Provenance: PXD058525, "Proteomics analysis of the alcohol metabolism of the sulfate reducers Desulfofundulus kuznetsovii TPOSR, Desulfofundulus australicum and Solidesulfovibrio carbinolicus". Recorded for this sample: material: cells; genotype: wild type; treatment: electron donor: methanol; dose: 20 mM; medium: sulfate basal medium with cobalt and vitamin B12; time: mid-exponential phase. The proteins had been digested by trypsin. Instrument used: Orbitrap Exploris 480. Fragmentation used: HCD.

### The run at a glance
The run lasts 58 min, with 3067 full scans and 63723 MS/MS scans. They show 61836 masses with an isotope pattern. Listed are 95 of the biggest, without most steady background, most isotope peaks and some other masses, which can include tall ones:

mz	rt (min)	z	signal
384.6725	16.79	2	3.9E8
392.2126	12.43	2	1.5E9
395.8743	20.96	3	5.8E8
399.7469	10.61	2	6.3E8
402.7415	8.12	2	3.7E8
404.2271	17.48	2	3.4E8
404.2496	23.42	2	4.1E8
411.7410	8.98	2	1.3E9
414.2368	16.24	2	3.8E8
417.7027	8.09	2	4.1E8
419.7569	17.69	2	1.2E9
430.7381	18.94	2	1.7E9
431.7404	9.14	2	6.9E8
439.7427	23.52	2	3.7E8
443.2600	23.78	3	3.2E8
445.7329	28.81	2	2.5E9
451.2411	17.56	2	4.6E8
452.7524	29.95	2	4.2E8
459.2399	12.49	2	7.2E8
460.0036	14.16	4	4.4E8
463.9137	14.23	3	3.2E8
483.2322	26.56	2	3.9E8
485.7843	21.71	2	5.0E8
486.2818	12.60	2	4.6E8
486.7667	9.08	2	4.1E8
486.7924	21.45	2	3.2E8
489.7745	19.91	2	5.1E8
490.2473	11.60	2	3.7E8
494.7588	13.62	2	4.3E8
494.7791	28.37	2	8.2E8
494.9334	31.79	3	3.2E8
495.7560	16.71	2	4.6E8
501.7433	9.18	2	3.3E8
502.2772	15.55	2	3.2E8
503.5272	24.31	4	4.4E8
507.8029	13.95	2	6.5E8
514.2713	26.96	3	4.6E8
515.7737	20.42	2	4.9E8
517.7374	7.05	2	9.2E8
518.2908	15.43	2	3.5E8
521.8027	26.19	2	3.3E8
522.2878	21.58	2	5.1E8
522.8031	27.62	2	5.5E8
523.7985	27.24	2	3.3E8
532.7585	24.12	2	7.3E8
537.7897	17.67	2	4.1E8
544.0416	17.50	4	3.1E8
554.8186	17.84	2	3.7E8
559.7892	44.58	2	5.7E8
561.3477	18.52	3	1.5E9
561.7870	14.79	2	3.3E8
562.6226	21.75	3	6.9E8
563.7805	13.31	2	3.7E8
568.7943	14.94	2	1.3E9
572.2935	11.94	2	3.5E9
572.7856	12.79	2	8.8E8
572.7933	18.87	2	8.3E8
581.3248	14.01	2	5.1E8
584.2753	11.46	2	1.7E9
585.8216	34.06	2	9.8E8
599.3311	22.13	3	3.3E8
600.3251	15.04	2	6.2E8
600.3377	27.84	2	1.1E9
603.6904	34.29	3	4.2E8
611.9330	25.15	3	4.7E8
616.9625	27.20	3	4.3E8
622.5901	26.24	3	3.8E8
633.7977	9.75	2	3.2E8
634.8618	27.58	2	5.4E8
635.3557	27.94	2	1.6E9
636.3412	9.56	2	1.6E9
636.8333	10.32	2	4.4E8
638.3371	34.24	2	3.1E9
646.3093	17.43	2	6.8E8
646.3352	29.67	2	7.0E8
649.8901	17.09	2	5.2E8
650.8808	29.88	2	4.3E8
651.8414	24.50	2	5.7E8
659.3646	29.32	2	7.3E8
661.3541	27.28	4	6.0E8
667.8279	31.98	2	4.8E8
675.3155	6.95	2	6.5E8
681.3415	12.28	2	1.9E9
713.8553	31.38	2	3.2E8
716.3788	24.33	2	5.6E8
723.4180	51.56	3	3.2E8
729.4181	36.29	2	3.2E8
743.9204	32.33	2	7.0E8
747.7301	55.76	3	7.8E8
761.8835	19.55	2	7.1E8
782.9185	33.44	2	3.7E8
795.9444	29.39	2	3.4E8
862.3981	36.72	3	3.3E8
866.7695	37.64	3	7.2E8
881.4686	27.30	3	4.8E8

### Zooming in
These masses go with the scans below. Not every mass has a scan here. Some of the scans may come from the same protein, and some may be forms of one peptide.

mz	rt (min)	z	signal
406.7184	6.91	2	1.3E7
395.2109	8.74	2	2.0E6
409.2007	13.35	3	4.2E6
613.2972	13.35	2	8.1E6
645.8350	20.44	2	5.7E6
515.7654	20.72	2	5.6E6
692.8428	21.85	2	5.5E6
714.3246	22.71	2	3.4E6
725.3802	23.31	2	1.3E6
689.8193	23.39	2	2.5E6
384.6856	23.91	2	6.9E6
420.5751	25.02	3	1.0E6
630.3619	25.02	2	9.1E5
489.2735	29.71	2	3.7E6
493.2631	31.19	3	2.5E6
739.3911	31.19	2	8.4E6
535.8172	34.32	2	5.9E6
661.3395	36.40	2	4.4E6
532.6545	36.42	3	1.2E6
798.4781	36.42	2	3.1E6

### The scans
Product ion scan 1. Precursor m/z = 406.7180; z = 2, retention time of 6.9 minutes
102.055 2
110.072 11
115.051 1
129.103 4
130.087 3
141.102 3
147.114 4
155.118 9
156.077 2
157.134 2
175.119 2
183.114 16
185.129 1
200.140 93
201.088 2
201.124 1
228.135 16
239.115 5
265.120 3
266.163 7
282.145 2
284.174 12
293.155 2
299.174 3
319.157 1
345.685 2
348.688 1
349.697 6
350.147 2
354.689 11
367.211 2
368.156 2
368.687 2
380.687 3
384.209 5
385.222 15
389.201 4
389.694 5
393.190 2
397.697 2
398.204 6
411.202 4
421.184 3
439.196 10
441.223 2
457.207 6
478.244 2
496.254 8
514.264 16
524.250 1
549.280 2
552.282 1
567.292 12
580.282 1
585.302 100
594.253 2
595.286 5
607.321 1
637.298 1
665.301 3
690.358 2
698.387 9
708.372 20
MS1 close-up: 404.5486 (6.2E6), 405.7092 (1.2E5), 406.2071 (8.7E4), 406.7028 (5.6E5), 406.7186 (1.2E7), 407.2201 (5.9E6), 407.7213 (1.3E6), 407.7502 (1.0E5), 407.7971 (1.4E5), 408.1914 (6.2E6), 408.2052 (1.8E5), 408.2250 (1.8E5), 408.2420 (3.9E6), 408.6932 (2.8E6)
Annotation: [(585.302, "y5"), (200.140, "a2"), (228.135, "b2"), (514.264, "y4"), (385.222, "y3"), (284.174, "y2"), (567.292, "y5-H2O"), (110.072, "H immonium"), (439.196, "int(AETH)"), (698.387, "y6"), (496.254, "y4-H2O"), (266.163, "y2-H2O"), (349.697, "y6²⁺"), (398.204, "p-NH3²⁺"), (239.115, "int(TH)"), (129.103, "y1-H2O"), (147.114, "y1"), (299.174, "b3"), (130.087, "y1-NH3"), (368.156, "int(ETH)"), (367.211, "y3-H2O"), (157.134, "int(LA-CO)"), (102.055, "E immonium"), (350.147, "int(ETH-H2O)"), (201.088, "int(AE)"), (293.155, "y5²⁺"), (282.145, "b3-NH3"), (185.129, "int(LA)")]
Potential peptides:
* NLAETHK	99%
From: Methyl-accepting chemotaxis protein (C3Y92_00965, A0A4P6HHR0, Solidesulfovibrio carbinolicus)

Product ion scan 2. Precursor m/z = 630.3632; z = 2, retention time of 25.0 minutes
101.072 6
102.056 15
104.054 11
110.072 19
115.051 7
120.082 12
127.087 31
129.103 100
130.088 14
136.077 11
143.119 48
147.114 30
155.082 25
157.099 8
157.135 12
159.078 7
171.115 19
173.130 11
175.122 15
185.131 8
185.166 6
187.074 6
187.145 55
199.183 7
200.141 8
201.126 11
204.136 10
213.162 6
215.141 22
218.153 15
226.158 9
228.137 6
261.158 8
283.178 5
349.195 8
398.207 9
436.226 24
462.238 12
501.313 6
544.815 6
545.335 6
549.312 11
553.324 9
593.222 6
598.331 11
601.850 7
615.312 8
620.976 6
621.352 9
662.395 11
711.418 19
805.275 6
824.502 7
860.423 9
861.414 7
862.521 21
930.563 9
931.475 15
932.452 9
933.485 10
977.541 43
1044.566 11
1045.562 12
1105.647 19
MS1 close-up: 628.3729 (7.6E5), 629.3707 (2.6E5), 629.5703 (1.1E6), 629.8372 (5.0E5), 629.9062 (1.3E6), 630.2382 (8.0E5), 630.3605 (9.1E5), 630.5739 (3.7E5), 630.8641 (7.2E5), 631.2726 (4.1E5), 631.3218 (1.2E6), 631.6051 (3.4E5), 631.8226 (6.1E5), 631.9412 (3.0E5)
Annotation: [(129.103, "y1-H2O"), (977.541, "y9"), (127.087, "a2"), (147.114, "y1"), (155.082, "b2"), (436.226, "y4"), (862.521, "y8"), (711.418, "b7"), (1105.647, "y10"), (218.153, "y2"), (130.088, "y1-NH3"), (549.312, "y5"), (662.395, "y6"), (201.126, "y2-NH3"), (598.331, "b6"), (104.054, "M immonium"), (621.352, "p-H2O²⁺"), (398.207, "b4"), (553.324, "y10²⁺"), (349.195, "y3"), (200.141, "y2-H2O"), (601.850, "y11²⁺"), (824.502, "b8"), (544.815, "y10-NH3²⁺"), (283.178, "b3")]
Potential peptides:
* GPKDSLLISMAK	90%
From: Methyl-accepting chemotaxis protein (C3Y92_00965, A0A4P6HHR0, Solidesulfovibrio carbinolicus)

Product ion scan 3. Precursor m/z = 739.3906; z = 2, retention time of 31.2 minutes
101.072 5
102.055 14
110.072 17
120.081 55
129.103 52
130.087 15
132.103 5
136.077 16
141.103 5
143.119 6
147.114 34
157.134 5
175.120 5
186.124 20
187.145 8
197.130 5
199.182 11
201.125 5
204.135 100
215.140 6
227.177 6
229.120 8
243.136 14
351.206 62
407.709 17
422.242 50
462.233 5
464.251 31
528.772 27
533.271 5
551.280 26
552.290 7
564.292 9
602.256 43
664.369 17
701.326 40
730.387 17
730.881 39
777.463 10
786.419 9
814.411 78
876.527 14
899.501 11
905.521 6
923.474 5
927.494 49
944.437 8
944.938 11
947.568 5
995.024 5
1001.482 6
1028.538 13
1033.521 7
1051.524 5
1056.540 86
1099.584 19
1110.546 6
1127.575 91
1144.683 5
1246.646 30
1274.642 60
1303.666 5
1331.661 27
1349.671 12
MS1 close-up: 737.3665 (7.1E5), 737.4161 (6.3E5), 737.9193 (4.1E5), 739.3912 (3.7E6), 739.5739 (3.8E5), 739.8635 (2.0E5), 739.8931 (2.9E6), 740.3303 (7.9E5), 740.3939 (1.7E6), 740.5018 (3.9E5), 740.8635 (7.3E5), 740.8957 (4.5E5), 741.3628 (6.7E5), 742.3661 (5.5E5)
Annotation: [(204.135, "y2"), (1127.575, "b10"), (1056.540, "b9"), (814.411, "b7"), (351.206, "y3"), (1274.642, "b11"), (120.081, "F immonium"), (129.103, "y1-H2O"), (422.242, "y4"), (927.494, "b8"), (602.256, "b5"), (701.326, "b6"), (730.881, "p-NH3²⁺"), (147.114, "y1"), (464.251, "b8²⁺"), (1246.646, "a11"), (528.772, "b9²⁺"), (1331.661, "b12"), (551.280, "y5"), (186.124, "y2-H2O"), (1099.584, "a10"), (407.709, "b7²⁺"), (664.369, "y6"), (730.387, "p-H2O²⁺"), (130.087, "y1-NH3"), (102.055, "E immonium"), (243.136, "int(LE)"), (876.527, "y8"), (1028.538, "a9"), (199.182, "int(LL-CO)"), (899.501, "a8"), (786.419, "a7"), (564.292, "b10²⁺"), (215.140, "int(LE-CO)"), (1110.546, "b10-NH3"), (227.177, "int(LL)"), (1303.666, "y12-H2O"), (533.271, "y5-H2O")]
Potential peptides:
* RSENDVLLEAFGK	99%
From: Methyl-accepting chemotaxis protein (C3Y92_00965, A0A4P6HHR0, Solidesulfovibrio carbinolicus)

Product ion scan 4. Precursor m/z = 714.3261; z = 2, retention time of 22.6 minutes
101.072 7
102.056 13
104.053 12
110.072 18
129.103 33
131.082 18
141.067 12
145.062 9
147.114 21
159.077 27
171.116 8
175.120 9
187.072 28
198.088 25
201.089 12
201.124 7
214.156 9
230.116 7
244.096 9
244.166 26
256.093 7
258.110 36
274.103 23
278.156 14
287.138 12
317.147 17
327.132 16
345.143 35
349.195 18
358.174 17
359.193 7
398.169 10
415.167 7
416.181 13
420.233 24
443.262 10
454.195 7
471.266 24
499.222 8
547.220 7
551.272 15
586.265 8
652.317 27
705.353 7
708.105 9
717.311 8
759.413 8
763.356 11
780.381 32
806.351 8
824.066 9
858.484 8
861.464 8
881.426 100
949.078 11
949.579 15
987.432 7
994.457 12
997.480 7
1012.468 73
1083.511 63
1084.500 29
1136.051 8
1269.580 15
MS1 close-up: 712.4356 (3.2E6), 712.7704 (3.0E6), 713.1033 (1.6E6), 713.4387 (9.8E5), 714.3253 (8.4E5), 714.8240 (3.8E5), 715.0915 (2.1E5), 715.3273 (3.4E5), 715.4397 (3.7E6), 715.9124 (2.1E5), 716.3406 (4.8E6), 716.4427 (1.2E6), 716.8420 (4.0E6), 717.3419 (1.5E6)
Annotation: [(881.426, "y8"), (1012.468, "y9"), (1083.511, "y10"), (258.110, "int(GEA)"), (345.143, "b4"), (129.103, "y1-H2O"), (780.381, "y7"), (187.072, "int(GE)"), (159.077, "b2"), (652.317, "y6"), (198.088, "b3-H2O"), (420.233, "y4"), (274.103, "int(SGE)"), (147.114, "y1"), (131.082, "a2"), (349.195, "y3"), (317.147, "a4"), (327.132, "b4-H2O"), (551.272, "y5"), (1269.580, "y12"), (278.156, "y2"), (416.181, "b5"), (102.056, "E immonium"), (141.067, "b2-H2O"), (201.089, "int(EA)"), (994.457, "y9-H2O"), (104.053, "M immonium"), (763.356, "y7-NH3"), (398.169, "b5-H2O"), (145.062, "int(SG)"), (101.072, "Q immonium"), (547.220, "b6"), (256.093, "int(SGE-H2O)"), (230.116, "int(TQ)")]
Potential peptides:
* ASGEAMTQTMAAMK	99%
From: Methyl-accepting chemotaxis protein (C3Y92_00965, A0A4P6HHR0, Solidesulfovibrio carbinolicus)

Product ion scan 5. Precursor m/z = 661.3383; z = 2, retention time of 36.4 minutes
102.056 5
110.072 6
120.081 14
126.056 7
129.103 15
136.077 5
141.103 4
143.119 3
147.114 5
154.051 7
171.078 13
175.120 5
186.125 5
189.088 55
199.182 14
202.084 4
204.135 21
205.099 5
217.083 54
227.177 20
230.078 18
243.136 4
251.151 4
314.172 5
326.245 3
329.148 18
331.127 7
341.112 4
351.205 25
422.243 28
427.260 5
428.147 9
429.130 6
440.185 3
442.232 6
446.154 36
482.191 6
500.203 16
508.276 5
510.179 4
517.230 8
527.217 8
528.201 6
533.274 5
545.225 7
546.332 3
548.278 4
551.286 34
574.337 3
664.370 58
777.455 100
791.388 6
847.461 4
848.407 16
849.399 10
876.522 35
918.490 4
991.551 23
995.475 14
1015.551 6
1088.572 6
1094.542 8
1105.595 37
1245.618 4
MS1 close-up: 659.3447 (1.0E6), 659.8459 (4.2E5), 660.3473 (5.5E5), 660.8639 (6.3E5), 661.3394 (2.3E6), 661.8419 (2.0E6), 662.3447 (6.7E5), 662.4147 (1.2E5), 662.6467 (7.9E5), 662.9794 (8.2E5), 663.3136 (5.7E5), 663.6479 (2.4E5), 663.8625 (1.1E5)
Relative to scan 3, this peptide measures about 156.10 Da lighter. Shared peaks include that scan's y1, y2, y3, y4, y5, y6 and y8. Shifted by that mass: that scan's b5 to 446.154 (b4 here), b6 to 545.225 (b5 here).
Annotation: [(777.455, "y7"), (664.370, "y6"), (189.088, "a2"), (217.083, "b2"), (1105.595, "y10"), (446.154, "b4"), (876.522, "y8"), (551.286, "y5"), (422.243, "y4"), (351.205, "y3"), (991.551, "y9"), (204.135, "y2"), (230.078, "int(ND)"), (329.148, "int(NDV)"), (129.103, "y1-H2O"), (120.081, "F immonium"), (428.147, "b4-H2O"), (517.230, "a5"), (527.217, "b5-H2O"), (331.127, "b3"), (545.225, "b5"), (528.201, "b5-NH3"), (1088.572, "y10-NH3"), (429.130, "b4-NH3"), (442.232, "int(NDVL)"), (427.260, "int(LLEA)"), (147.114, "y1"), (186.125, "y2-H2O"), (205.099, "int(FG)"), (314.172, "int(LEA)"), (533.274, "y5-H2O"), (102.056, "E immonium"), (202.084, "int(ND-CO)"), (243.136, "int(LE)")]
Potential peptides:
* SENDVLLEAFGK	99%
From: Methyl-accepting chemotaxis protein (C3Y92_00965, A0A4P6HHR0, Solidesulfovibrio carbinolicus)
Probably co-isolated: LLVFGGWQSASR/2 at m/z 660.86, with y1 175.120, b2 227.177, b3 326.245, y5 548.278, y7 791.388, y8 848.407, y9 995.475, y10 1094.542

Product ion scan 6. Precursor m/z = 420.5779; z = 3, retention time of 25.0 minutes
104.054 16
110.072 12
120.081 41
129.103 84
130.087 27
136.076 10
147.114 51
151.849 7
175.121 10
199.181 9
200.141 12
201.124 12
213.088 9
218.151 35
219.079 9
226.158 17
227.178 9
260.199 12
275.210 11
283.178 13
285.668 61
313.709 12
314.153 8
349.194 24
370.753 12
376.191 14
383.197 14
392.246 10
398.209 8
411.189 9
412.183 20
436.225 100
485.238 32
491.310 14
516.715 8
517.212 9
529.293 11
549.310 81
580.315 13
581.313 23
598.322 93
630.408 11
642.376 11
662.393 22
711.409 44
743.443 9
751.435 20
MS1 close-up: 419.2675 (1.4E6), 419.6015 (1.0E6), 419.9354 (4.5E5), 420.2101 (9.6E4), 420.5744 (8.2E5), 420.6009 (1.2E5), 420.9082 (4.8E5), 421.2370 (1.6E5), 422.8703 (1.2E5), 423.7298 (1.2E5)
Same neutral mass as scan 2, at another charge and at about the same time. The peaks in common include scan 2's b6, b7, y1, y2, y3, y4, y5 and y6.
Annotation: [(436.225, "y4"), (598.322, "b6"), (129.103, "y1-H2O"), (549.310, "y5"), (147.114, "y1"), (711.409, "b7"), (218.151, "y2"), (485.238, "b5"), (130.087, "y1-NH3"), (349.194, "y3"), (662.393, "y6"), (226.158, "int(PK)"), (104.054, "M immonium"), (283.178, "b3"), (580.315, "b6-H2O"), (201.124, "y2-NH3"), (200.141, "y2-H2O"), (199.181, "int(LL-CO)"), (227.178, "int(LL)"), (219.079, "int(SM)"), (398.209, "b4")]
Potential peptides:
* GPKDSLLISMAK	90%
From: Methyl-accepting chemotaxis protein (C3Y92_00965, A0A4P6HHR0, Solidesulfovibrio carbinolicus)

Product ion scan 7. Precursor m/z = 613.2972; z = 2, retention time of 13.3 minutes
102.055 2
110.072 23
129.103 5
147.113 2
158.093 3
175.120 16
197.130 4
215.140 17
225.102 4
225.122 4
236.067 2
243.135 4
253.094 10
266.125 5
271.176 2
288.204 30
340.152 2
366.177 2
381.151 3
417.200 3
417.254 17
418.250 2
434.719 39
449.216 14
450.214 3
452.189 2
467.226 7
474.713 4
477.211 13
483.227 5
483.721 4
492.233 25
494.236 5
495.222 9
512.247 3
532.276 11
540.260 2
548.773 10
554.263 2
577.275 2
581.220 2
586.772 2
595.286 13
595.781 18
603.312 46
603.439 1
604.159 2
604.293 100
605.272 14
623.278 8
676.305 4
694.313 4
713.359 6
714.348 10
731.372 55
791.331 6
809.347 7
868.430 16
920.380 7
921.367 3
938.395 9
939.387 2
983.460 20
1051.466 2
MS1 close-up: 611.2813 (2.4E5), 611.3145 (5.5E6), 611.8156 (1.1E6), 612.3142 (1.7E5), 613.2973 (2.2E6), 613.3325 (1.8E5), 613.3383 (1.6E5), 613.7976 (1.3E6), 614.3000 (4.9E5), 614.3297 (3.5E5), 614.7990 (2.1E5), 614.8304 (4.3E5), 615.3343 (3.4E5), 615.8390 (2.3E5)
Annotation: [(604.293, "p-H2O²⁺"), (731.372, "y6"), (603.312, "y5"), (434.719, "y7²⁺"), (288.204, "y2"), (492.233, "y8²⁺"), (110.072, "H immonium"), (983.460, "y8"), (215.140, "a2"), (868.430, "y7"), (175.120, "y1"), (605.272, "b5-H2O"), (477.211, "b4-H2O"), (595.286, "a5"), (532.276, "y4"), (253.094, "int(DH)"), (714.348, "y6-NH3"), (548.773, "y9²⁺"), (938.395, "b8"), (495.222, "b4"), (623.278, "b5"), (467.226, "a4"), (809.347, "b7"), (920.380, "b8-H2O"), (791.331, "b7-H2O"), (713.359, "y6-H2O"), (266.125, "int(HQ)"), (494.236, "int(LDHQ)"), (483.227, "y8-H2O²⁺"), (483.721, "y8-NH3²⁺"), (694.313, "b6"), (676.305, "b6-H2O"), (225.122, "b2-H2O"), (243.135, "b2"), (381.151, "int(DHQ)"), (158.093, "y1-NH3"), (921.367, "b8-NH3"), (102.055, "a1"), (271.176, "y2-NH3"), (540.260, "y9-NH3²⁺"), (452.189, "int(DHQA)"), (1051.466, "b9"), (340.152, "b3-H2O"), (366.177, "int(LDH)")]
Potential peptides:
* ELDHQADELR	99%
From: Methyl-accepting chemotaxis protein (C3Y92_00965, A0A4P6HHR0, Solidesulfovibrio carbinolicus)

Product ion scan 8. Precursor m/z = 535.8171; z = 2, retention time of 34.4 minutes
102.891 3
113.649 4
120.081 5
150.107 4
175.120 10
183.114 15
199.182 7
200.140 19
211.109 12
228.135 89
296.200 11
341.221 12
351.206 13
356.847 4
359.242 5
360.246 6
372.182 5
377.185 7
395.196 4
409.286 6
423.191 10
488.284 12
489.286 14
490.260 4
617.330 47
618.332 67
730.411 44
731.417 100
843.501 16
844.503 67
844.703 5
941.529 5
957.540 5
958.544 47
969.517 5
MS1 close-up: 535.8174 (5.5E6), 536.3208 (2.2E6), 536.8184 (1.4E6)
Annotation: [(228.135, "b2"), (617.330, "y5"), (730.411, "y6"), (200.140, "a2"), (843.501, "y7"), (211.109, "b2-NH3"), (488.284, "y4"), (341.221, "b3"), (175.120, "y1"), (359.242, "y3"), (957.540, "y8")]
Potential peptides:
* INIIEEIAR	99%
From: Methyl-accepting chemotaxis protein (C3Y92_00965, A0A4P6HHR0, Solidesulfovibrio carbinolicus)

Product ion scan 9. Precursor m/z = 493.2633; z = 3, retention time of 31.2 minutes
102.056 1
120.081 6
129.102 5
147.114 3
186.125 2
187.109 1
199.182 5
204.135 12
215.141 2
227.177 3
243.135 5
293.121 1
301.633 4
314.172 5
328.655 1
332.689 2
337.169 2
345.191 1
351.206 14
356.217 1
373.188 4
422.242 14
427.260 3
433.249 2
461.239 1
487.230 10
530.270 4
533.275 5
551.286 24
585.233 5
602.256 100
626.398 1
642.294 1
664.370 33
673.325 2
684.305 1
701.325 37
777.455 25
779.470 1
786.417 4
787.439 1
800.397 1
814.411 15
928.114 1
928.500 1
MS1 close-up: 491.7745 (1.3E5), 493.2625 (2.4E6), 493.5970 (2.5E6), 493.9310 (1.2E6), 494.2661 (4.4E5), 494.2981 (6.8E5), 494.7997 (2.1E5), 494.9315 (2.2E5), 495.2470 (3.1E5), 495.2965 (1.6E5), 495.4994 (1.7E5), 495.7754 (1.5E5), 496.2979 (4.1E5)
The same neutral mass as scan 3, at another charge and at about the same time. The peaks in common include scan 3's b6, b7, y1, y2, y3, y4, y5 and y6.
Annotation: [(602.256, "b5"), (701.325, "b6"), (664.370, "y6"), (777.455, "y7"), (551.286, "y5"), (814.411, "b7"), (422.242, "y4"), (351.206, "y3"), (204.135, "y2"), (487.230, "b4"), (120.081, "F immonium"), (199.182, "int(LL-CO)"), (129.102, "y1-H2O"), (243.135, "int(LE)"), (533.275, "y5-H2O"), (314.172, "int(LEA)"), (585.233, "b5-NH3"), (373.188, "b3"), (301.633, "b5²⁺"), (786.417, "a7"), (147.114, "y1"), (227.177, "int(LL)"), (427.260, "int(LLEA)"), (215.141, "int(LE-CO)"), (186.125, "y2-H2O"), (332.689, "y6²⁺"), (102.056, "E immonium"), (187.109, "y2-NH3"), (293.121, "b5-NH3²⁺"), (461.239, "int(LEAF)"), (684.305, "b6-NH3"), (345.191, "a3")]
Potential peptides:
* RSENDVLLEAFGK	99%
From: Methyl-accepting chemotaxis protein (C3Y92_00965, A0A4P6HHR0, Solidesulfovibrio carbinolicus)

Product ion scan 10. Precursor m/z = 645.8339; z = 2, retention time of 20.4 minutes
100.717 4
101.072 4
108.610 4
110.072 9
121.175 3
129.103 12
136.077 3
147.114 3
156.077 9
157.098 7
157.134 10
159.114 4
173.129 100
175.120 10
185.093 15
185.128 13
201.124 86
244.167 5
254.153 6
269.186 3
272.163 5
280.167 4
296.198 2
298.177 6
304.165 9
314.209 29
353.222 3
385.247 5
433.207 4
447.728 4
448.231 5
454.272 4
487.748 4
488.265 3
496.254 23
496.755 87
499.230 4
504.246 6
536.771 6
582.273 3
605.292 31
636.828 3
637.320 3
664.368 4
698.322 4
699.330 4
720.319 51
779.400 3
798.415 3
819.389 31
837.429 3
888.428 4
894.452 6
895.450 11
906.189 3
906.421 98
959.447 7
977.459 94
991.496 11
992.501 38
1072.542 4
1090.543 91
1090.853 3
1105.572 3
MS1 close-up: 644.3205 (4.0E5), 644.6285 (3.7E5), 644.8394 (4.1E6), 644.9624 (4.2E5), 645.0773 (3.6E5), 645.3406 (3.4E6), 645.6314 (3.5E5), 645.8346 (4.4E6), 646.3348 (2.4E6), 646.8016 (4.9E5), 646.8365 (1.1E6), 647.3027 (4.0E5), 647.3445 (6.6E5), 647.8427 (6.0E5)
Annotation: [(173.129, "a2"), (906.421, "y8"), (977.459, "y9"), (1090.543, "y10"), (201.124, "b2"), (720.319, "y6"), (605.292, "y5"), (819.389, "y7"), (314.209, "b3"), (185.128, "int(LA)"), (157.134, "int(LA-CO)"), (175.120, "y1"), (304.165, "y2"), (959.447, "y9-H2O"), (504.246, "y4"), (536.771, "y10-H2O²⁺"), (254.153, "int(LAS-H2O)"), (272.163, "int(LAS)"), (385.247, "b4"), (1072.542, "y10-H2O"), (433.207, "y3"), (454.272, "b5-H2O"), (636.828, "p-H2O²⁺"), (637.320, "p-NH3²⁺"), (296.198, "b3-H2O")]
Potential peptides:
* TVLASVDTAEER	99%
From: Methyl-accepting chemotaxis protein (C3Y92_00965, A0A4P6HHR0, Solidesulfovibrio carbinolicus)
Probably co-isolated: SPIPPVAQAASGGH/2 at m/z 644.84, with y1 156.077, b2 185.093, b3 298.177, y6 499.230, y8 698.322, y10 894.452, y11 991.496

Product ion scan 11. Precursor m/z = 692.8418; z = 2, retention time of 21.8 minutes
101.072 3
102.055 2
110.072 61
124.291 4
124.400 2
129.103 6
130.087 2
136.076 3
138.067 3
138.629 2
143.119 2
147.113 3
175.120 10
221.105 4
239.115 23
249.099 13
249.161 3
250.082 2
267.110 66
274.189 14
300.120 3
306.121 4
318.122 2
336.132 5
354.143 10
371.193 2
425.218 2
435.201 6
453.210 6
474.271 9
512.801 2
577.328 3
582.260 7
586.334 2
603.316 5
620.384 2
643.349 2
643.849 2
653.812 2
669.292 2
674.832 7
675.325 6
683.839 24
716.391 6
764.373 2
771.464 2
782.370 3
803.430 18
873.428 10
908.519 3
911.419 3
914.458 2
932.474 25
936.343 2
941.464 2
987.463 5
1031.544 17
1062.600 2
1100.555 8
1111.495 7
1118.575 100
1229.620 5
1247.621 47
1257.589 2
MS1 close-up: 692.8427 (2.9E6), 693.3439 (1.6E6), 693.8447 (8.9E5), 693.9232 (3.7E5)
Annotation: [(1118.575, "y10"), (267.110, "b2"), (110.072, "H immonium"), (1247.621, "y11"), (932.474, "y8"), (683.839, "p-H2O²⁺"), (239.115, "a2"), (803.430, "y7"), (1031.544, "y9"), (274.189, "y2"), (249.099, "b2-H2O"), (354.143, "b3"), (175.120, "y1"), (474.271, "y4"), (1100.555, "y10-H2O"), (582.260, "b5"), (1111.495, "b10"), (453.210, "b4"), (716.391, "y6"), (435.201, "b4-H2O"), (603.316, "y5"), (336.132, "b3-H2O"), (1229.620, "y11-H2O"), (782.370, "b7"), (911.419, "b8"), (425.218, "a4"), (914.458, "y8-H2O"), (102.055, "E immonium"), (669.292, "b6")]
Potential peptides:
* HESVESLEAEVR	99%
From: Methyl-accepting chemotaxis protein (C3Y92_00965, A0A4P6HHR0, Solidesulfovibrio carbinolicus)

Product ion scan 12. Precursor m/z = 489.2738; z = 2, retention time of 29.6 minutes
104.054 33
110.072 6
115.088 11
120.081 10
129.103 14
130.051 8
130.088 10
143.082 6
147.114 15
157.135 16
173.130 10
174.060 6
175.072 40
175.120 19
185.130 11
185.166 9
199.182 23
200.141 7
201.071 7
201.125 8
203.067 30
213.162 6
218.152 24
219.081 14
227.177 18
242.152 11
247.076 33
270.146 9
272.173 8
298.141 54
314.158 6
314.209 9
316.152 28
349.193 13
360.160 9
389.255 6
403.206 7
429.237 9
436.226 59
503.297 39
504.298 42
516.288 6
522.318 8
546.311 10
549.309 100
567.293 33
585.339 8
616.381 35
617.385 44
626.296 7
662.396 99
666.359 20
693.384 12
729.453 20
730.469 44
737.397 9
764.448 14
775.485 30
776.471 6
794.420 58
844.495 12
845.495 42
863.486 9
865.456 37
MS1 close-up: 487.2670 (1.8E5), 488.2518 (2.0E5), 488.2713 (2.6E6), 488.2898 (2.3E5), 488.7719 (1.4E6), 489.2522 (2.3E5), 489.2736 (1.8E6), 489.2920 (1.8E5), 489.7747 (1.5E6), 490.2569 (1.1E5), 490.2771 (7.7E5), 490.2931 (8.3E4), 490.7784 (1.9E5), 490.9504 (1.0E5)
Relative to scan 2, this peptide measures about 282.18 Da lighter. Shared peaks include that scan's y1, y2, y3, y4, y5 and y6. Shifted by that mass: that scan's b6 to 316.152 (b3 here), b7 to 429.237 (b4 here).
Annotation: [(549.309, "y5"), (662.396, "y6"), (436.226, "y4"), (298.141, "b3-H2O"), (175.072, "a2"), (104.054, "M immonium"), (203.067, "b2"), (775.485, "y7"), (316.152, "b3"), (218.152, "y2"), (199.182, "int(LL-CO)"), (227.177, "int(LL)"), (147.114, "y1"), (219.081, "int(SM)"), (129.103, "y1-H2O"), (349.193, "y3"), (844.495, "y8-H2O"), (130.088, "y1-NH3"), (314.209, "int(SLL)"), (429.237, "b4"), (201.125, "y2-NH3"), (201.071, "int(SM-H2O)"), (403.206, "int(ISMA)"), (200.141, "y2-H2O")]
Potential peptides:
* DSLLISMAK	99%
From: Methyl-accepting chemotaxis protein (C3Y92_00965, A0A4P6HHR0, Solidesulfovibrio carbinolicus)
Probably co-isolated: IAGAVGFSTR/2 at m/z 489.77, with y1 175.120, b2 185.130, b3 242.152, y5 567.293, y6 666.359, y7 737.397, y8 794.420, y9 865.456

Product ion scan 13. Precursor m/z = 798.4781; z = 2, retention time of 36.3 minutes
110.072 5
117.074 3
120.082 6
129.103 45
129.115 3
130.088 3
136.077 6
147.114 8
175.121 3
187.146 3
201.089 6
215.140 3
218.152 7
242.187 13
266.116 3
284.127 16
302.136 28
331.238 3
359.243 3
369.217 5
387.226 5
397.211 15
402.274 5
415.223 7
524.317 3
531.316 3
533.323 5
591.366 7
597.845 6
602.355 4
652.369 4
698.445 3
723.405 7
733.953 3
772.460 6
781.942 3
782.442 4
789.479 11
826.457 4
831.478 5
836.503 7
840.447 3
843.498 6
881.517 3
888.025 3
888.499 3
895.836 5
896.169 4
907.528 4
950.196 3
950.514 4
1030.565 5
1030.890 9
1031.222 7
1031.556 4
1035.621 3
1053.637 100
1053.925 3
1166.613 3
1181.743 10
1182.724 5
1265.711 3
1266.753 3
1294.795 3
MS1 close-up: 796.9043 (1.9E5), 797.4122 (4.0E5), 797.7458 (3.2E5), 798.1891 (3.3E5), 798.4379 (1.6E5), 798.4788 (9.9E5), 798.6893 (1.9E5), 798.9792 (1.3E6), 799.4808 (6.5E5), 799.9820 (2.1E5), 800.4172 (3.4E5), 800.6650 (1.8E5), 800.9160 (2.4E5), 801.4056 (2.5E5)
Annotation: [(1053.637, "y11"), (129.103, "y1-H2O"), (302.136, "b3"), (284.127, "b3-H2O"), (397.211, "b4-H2O"), (242.187, "int(LK)"), (789.479, "p-H2O²⁺"), (1181.743, "y12"), (147.114, "y1"), (591.366, "y12²⁺"), (218.152, "y2"), (415.223, "b4"), (201.089, "b2"), (772.460, "y8"), (597.845, "b12²⁺"), (843.498, "y9"), (387.226, "a4"), (533.323, "b11²⁺"), (402.274, "y4"), (602.355, "y6"), (215.140, "int(TL)"), (331.238, "y3"), (698.445, "y14²⁺"), (187.146, "int(TL-CO)"), (1265.711, "b13"), (130.088, "y1-NH3"), (524.317, "b11-H2O²⁺"), (1035.621, "y11-H2O"), (531.316, "y5"), (881.517, "b9"), (733.953, "y15²⁺")]
Potential peptides:
* EATLKPLAGIAEALAK	99%
From: Methyl-accepting chemotaxis protein (C3Y92_00965, A0A4P6HHR0, Solidesulfovibrio carbinolicus)

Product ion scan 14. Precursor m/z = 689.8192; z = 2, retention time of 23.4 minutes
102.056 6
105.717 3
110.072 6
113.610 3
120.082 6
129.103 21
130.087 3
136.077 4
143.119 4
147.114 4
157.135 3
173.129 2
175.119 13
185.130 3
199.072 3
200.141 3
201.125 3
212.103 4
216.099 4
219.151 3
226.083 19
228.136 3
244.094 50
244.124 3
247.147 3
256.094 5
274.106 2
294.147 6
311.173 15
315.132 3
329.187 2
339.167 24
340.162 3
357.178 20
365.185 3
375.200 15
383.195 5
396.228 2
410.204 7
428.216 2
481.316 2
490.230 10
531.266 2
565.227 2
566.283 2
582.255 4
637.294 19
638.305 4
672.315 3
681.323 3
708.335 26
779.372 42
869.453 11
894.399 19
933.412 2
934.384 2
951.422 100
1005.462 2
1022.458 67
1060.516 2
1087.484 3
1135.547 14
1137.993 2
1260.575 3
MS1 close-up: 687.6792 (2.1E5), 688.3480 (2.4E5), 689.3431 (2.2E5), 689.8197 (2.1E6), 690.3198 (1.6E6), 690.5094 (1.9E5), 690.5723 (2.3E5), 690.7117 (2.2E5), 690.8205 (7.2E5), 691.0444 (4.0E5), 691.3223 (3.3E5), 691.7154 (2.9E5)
Annotation: [(951.422, "y9"), (1022.458, "y10"), (244.094, "b2"), (779.372, "y7"), (708.335, "y6"), (339.167, "b3-H2O"), (357.178, "b3"), (894.399, "y8"), (226.083, "b2-H2O"), (637.294, "y5"), (375.200, "y3"), (1135.547, "y11"), (175.119, "y1"), (490.230, "y4"), (410.204, "b4-H2O"), (120.082, "F immonium"), (102.056, "a1"), (582.255, "b6-H2O"), (216.099, "a2"), (228.136, "int(NL)"), (157.135, "int(LA-CO)"), (200.141, "int(NL-CO)"), (185.130, "int(LA)"), (315.132, "int(AGDA)"), (933.412, "y9-H2O"), (329.187, "a3"), (428.216, "b4")]
Potential peptides:
* ENLAGDAAFDAER	99%
From: Methyl-accepting chemotaxis protein (C3Y92_00965, A0A4P6HHR0, Solidesulfovibrio carbinolicus)

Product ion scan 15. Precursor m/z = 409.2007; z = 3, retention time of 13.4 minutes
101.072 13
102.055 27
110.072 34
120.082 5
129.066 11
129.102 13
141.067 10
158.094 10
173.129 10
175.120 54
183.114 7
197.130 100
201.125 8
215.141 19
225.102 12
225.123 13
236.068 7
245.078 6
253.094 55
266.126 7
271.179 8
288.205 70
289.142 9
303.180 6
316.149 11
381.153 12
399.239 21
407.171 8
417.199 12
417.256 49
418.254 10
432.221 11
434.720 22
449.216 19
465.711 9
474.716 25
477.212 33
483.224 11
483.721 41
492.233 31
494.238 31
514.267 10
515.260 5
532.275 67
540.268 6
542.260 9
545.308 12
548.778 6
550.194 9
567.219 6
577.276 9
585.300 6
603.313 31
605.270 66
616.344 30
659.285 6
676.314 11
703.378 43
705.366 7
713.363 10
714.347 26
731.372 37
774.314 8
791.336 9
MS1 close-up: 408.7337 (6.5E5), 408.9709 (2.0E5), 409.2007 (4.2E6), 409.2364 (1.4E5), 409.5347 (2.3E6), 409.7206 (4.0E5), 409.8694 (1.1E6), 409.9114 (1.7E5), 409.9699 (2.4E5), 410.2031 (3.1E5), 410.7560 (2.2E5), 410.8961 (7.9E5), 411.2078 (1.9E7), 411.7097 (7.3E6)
Same neutral mass as scan 7, in a different charge state and at about the same time. Shared peaks include scan 7's y1, y2, y4, y5, y6, y7²⁺, y8²⁺ and y9²⁺.
Annotation: [(288.205, "y2"), (532.275, "y4"), (605.270, "b5-H2O"), (253.094, "int(DH)"), (175.120, "y1"), (483.721, "y8-NH3²⁺"), (731.372, "y6"), (110.072, "H immonium"), (477.212, "b4-H2O"), (603.313, "y5"), (494.238, "int(LDHQ)"), (492.233, "y8²⁺"), (102.055, "a1"), (714.347, "y6-NH3"), (434.720, "y7²⁺"), (399.239, "y3-H2O"), (215.141, "a2"), (225.123, "b2-H2O"), (101.072, "Q immonium"), (381.153, "int(DHQ)"), (676.314, "b6-H2O"), (483.224, "y8-H2O²⁺"), (514.267, "y4-H2O"), (158.094, "y1-NH3"), (713.363, "y6-H2O"), (791.336, "b7-H2O"), (271.179, "y2-NH3"), (266.126, "int(HQ)"), (540.268, "y9-NH3²⁺"), (245.078, "int(DE)"), (585.300, "y5-H2O"), (548.778, "y9²⁺")]
Potential peptides:
* ELDHQADELR	99%
From: Methyl-accepting chemotaxis protein (C3Y92_00965, A0A4P6HHR0, Solidesulfovibrio carbinolicus)

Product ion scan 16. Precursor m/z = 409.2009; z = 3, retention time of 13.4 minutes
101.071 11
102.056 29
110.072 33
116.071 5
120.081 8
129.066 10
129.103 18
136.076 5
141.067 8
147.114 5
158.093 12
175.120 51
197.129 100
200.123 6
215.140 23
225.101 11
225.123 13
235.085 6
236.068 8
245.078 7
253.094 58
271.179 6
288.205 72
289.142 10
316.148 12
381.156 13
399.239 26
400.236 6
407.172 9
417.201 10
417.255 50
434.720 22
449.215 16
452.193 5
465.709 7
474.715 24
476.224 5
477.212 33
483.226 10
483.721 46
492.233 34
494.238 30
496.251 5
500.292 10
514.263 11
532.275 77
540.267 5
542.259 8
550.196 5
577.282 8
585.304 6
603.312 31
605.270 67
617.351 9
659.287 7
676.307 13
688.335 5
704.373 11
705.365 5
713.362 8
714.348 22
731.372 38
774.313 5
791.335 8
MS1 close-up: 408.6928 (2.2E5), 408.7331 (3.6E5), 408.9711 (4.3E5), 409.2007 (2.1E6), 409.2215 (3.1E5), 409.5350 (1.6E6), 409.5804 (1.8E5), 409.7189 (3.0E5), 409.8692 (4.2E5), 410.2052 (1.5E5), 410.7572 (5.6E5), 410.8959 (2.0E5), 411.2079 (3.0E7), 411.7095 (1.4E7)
The same precursor as scan 15 and at about the same time. Shared peaks include that scan's y1, y2, y4, y5, y6, y7²⁺ and y8²⁺.
Annotation: [(532.275, "y4"), (288.205, "y2"), (605.270, "b5-H2O"), (253.094, "int(DH)"), (175.120, "y1"), (483.721, "y8-NH3²⁺"), (731.372, "y6"), (492.233, "y8²⁺"), (477.212, "b4-H2O"), (110.072, "H immonium"), (603.312, "y5"), (494.238, "int(LDHQ)"), (102.056, "a1"), (399.239, "y3-H2O"), (215.140, "a2"), (714.348, "y6-NH3"), (434.720, "y7²⁺"), (676.307, "b6-H2O"), (225.123, "b2-H2O"), (381.156, "int(DHQ)"), (158.093, "y1-NH3"), (225.101, "int(DH-CO)"), (514.263, "y4-H2O"), (101.071, "Q immonium"), (483.226, "y8-H2O²⁺"), (713.362, "y6-H2O"), (791.335, "b7-H2O"), (245.078, "int(DE)"), (200.123, "y3-H2O²⁺"), (271.179, "y2-NH3"), (585.304, "y5-H2O"), (540.267, "y9-NH3²⁺"), (452.193, "int(DHQA)")]
Potential peptides:
* ELDHQADELR	99%
From: Methyl-accepting chemotaxis protein (C3Y92_00965, A0A4P6HHR0, Solidesulfovibrio carbinolicus)

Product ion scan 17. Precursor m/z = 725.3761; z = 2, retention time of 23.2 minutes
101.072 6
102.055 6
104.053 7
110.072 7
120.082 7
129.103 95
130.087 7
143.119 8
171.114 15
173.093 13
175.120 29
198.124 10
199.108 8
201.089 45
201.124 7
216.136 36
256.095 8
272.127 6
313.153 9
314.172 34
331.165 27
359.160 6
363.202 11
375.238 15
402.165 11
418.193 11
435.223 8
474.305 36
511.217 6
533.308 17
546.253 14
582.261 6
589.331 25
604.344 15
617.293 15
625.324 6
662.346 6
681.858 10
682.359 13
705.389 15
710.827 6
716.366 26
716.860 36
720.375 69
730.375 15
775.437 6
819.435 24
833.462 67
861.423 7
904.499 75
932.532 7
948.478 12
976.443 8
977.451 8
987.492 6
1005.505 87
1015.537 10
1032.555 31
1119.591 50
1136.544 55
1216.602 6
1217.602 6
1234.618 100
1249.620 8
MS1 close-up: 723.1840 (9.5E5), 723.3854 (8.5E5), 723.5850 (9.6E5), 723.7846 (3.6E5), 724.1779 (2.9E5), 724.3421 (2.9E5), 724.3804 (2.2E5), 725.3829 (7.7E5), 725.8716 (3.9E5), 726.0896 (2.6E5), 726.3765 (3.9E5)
Annotation: [(1234.618, "y11"), (904.499, "y8"), (720.375, "y6"), (833.462, "y7"), (1119.591, "y10"), (216.136, "b2"), (474.305, "y4"), (716.860, "p-NH3²⁺"), (1032.555, "y9"), (175.120, "y1"), (331.165, "b3"), (716.366, "p-H2O²⁺"), (589.331, "y5"), (730.375, "b7"), (617.293, "b6"), (375.238, "y3"), (546.253, "b5"), (682.359, "y12²⁺ isotope"), (402.165, "int(DSQA)"), (418.193, "b4"), (198.124, "b2-H2O"), (681.858, "y12²⁺"), (1015.537, "y9-NH3"), (313.153, "b3-H2O"), (199.108, "b2-NH3"), (977.451, "b9 isotope"), (976.443, "b9"), (104.053, "M immonium"), (861.423, "b8"), (201.124, "int(SL)"), (1217.602, "y11-NH3"), (101.072, "Q immonium"), (1216.602, "y11-H2O")]
Potential peptides:
* SKDSQAIMDVSLR	99%
From: Methyl-accepting chemotaxis protein (C3Y92_00965, A0A4P6HHR0, Solidesulfovibrio carbinolicus)

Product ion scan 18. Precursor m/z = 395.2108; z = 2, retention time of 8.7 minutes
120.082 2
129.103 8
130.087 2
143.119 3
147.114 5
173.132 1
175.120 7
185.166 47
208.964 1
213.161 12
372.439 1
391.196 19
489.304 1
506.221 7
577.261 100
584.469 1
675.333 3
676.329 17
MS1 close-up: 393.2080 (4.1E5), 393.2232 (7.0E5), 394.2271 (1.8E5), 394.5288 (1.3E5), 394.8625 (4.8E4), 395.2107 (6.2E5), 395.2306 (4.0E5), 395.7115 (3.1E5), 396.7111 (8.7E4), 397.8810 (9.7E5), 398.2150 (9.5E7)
Annotation: [(577.261, "y5"), (185.166, "a2"), (391.196, "y3"), (676.329, "y6"), (213.161, "b2"), (506.221, "y4"), (175.120, "y1")]
Potential peptides:
* LVADSER	99%
From: Methyl-accepting chemotaxis protein (C3Y92_00965, A0A4P6HHR0, Solidesulfovibrio carbinolicus)

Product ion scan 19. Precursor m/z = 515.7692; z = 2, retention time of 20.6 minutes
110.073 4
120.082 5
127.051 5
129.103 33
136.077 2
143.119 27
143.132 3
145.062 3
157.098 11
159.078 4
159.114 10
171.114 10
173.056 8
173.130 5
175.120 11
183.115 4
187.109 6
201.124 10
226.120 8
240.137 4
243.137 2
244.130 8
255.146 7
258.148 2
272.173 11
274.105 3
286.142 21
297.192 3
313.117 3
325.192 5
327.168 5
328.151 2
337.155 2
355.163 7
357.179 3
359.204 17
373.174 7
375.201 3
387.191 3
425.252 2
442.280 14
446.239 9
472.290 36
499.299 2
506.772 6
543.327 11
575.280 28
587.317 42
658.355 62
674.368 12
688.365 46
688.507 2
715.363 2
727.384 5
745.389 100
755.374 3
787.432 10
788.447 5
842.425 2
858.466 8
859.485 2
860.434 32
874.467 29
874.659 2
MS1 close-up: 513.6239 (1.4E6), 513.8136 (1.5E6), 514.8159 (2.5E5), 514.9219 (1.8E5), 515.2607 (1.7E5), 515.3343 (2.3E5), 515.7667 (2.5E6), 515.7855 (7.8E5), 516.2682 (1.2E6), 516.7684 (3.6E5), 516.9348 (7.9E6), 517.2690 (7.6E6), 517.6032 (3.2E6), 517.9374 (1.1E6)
Annotation: [(745.389, "y7"), (658.355, "y6"), (587.317, "y5"), (472.290, "y4"), (286.142, "b3"), (359.204, "y3"), (175.120, "y1"), (272.173, "y2"), (201.124, "int(LS)"), (858.466, "y8"), (173.056, "b2"), (355.163, "b4-H2O"), (255.146, "y2-NH3"), (373.174, "b4"), (173.130, "int(LS-CO)"), (183.115, "int(LS-H2O)"), (159.078, "int(SA)"), (145.062, "a2"), (387.191, "int(DLSA)"), (274.105, "int(SAD)"), (258.148, "a3")]
Potential peptides:
* GDLSADLSPR	90%
From: Methyl-accepting chemotaxis protein (C3Y92_00965, A0A4P6HHR0, Solidesulfovibrio carbinolicus)
Probably co-isolated: GVSVIEAAER/2 at m/z 515.78, with b2 157.098, b3 244.130, y3 375.201, y4 446.239, y5 575.280, y6 688.365, y7 787.432, y8 874.467

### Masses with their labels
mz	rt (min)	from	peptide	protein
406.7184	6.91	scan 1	NLAETHK	Methyl-accepting chemotaxis protein (A0A4P6HHR0)
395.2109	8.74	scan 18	LVADSER	Methyl-accepting chemotaxis protein (A0A4P6HHR0)
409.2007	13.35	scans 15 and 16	ELDHQADELR	Methyl-accepting chemotaxis protein (A0A4P6HHR0)
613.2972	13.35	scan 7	ELDHQADELR	Methyl-accepting chemotaxis protein (A0A4P6HHR0)
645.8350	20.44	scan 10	TVLASVDTAEER	Methyl-accepting chemotaxis protein (A0A4P6HHR0)
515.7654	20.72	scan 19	GDLSADLSPR	Methyl-accepting chemotaxis protein (A0A4P6HHR0)
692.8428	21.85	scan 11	HESVESLEAEVR	Methyl-accepting chemotaxis protein (A0A4P6HHR0)
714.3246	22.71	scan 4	ASGEAMTQTMAAMK	Methyl-accepting chemotaxis protein (A0A4P6HHR0)
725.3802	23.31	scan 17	SKDSQAIMDVSLR	Methyl-accepting chemotaxis protein (A0A4P6HHR0)
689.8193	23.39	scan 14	ENLAGDAAFDAER	Methyl-accepting chemotaxis protein (A0A4P6HHR0)
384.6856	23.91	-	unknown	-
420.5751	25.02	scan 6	GPKDSLLISMAK	Methyl-accepting chemotaxis protein (A0A4P6HHR0)
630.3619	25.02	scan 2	GPKDSLLISMAK	Methyl-accepting chemotaxis protein (A0A4P6HHR0)
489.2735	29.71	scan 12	DSLLISMAK	Methyl-accepting chemotaxis protein (A0A4P6HHR0)
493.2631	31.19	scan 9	RSENDVLLEAFGK	Methyl-accepting chemotaxis protein (A0A4P6HHR0)
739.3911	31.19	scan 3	RSENDVLLEAFGK	Methyl-accepting chemotaxis protein (A0A4P6HHR0)
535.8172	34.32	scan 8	INIIEEIAR	Methyl-accepting chemotaxis protein (A0A4P6HHR0)
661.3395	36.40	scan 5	SENDVLLEAFGK	Methyl-accepting chemotaxis protein (A0A4P6HHR0)
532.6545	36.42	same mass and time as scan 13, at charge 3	EATLKPLAGIAEALAK	Methyl-accepting chemotaxis protein (A0A4P6HHR0)
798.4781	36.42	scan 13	EATLKPLAGIAEALAK	Methyl-accepting chemotaxis protein (A0A4P6HHR0)

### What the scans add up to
- Scans 1, 2, 3, 4, 5, 6, 7, 8, 9, 10, 11, 12, 13, 14, 15, 16, 17, 18 and 19: 15 peptides of Methyl-accepting chemotaxis protein (C3Y92_00965, A0A4P6HHR0, Solidesulfovibrio carbinolicus). These scans cover residues 47-59, 75-81, 96-107, 142-192, 261-267, 279-300, 327-339, 420-433 and 439-447 of its 633 residues.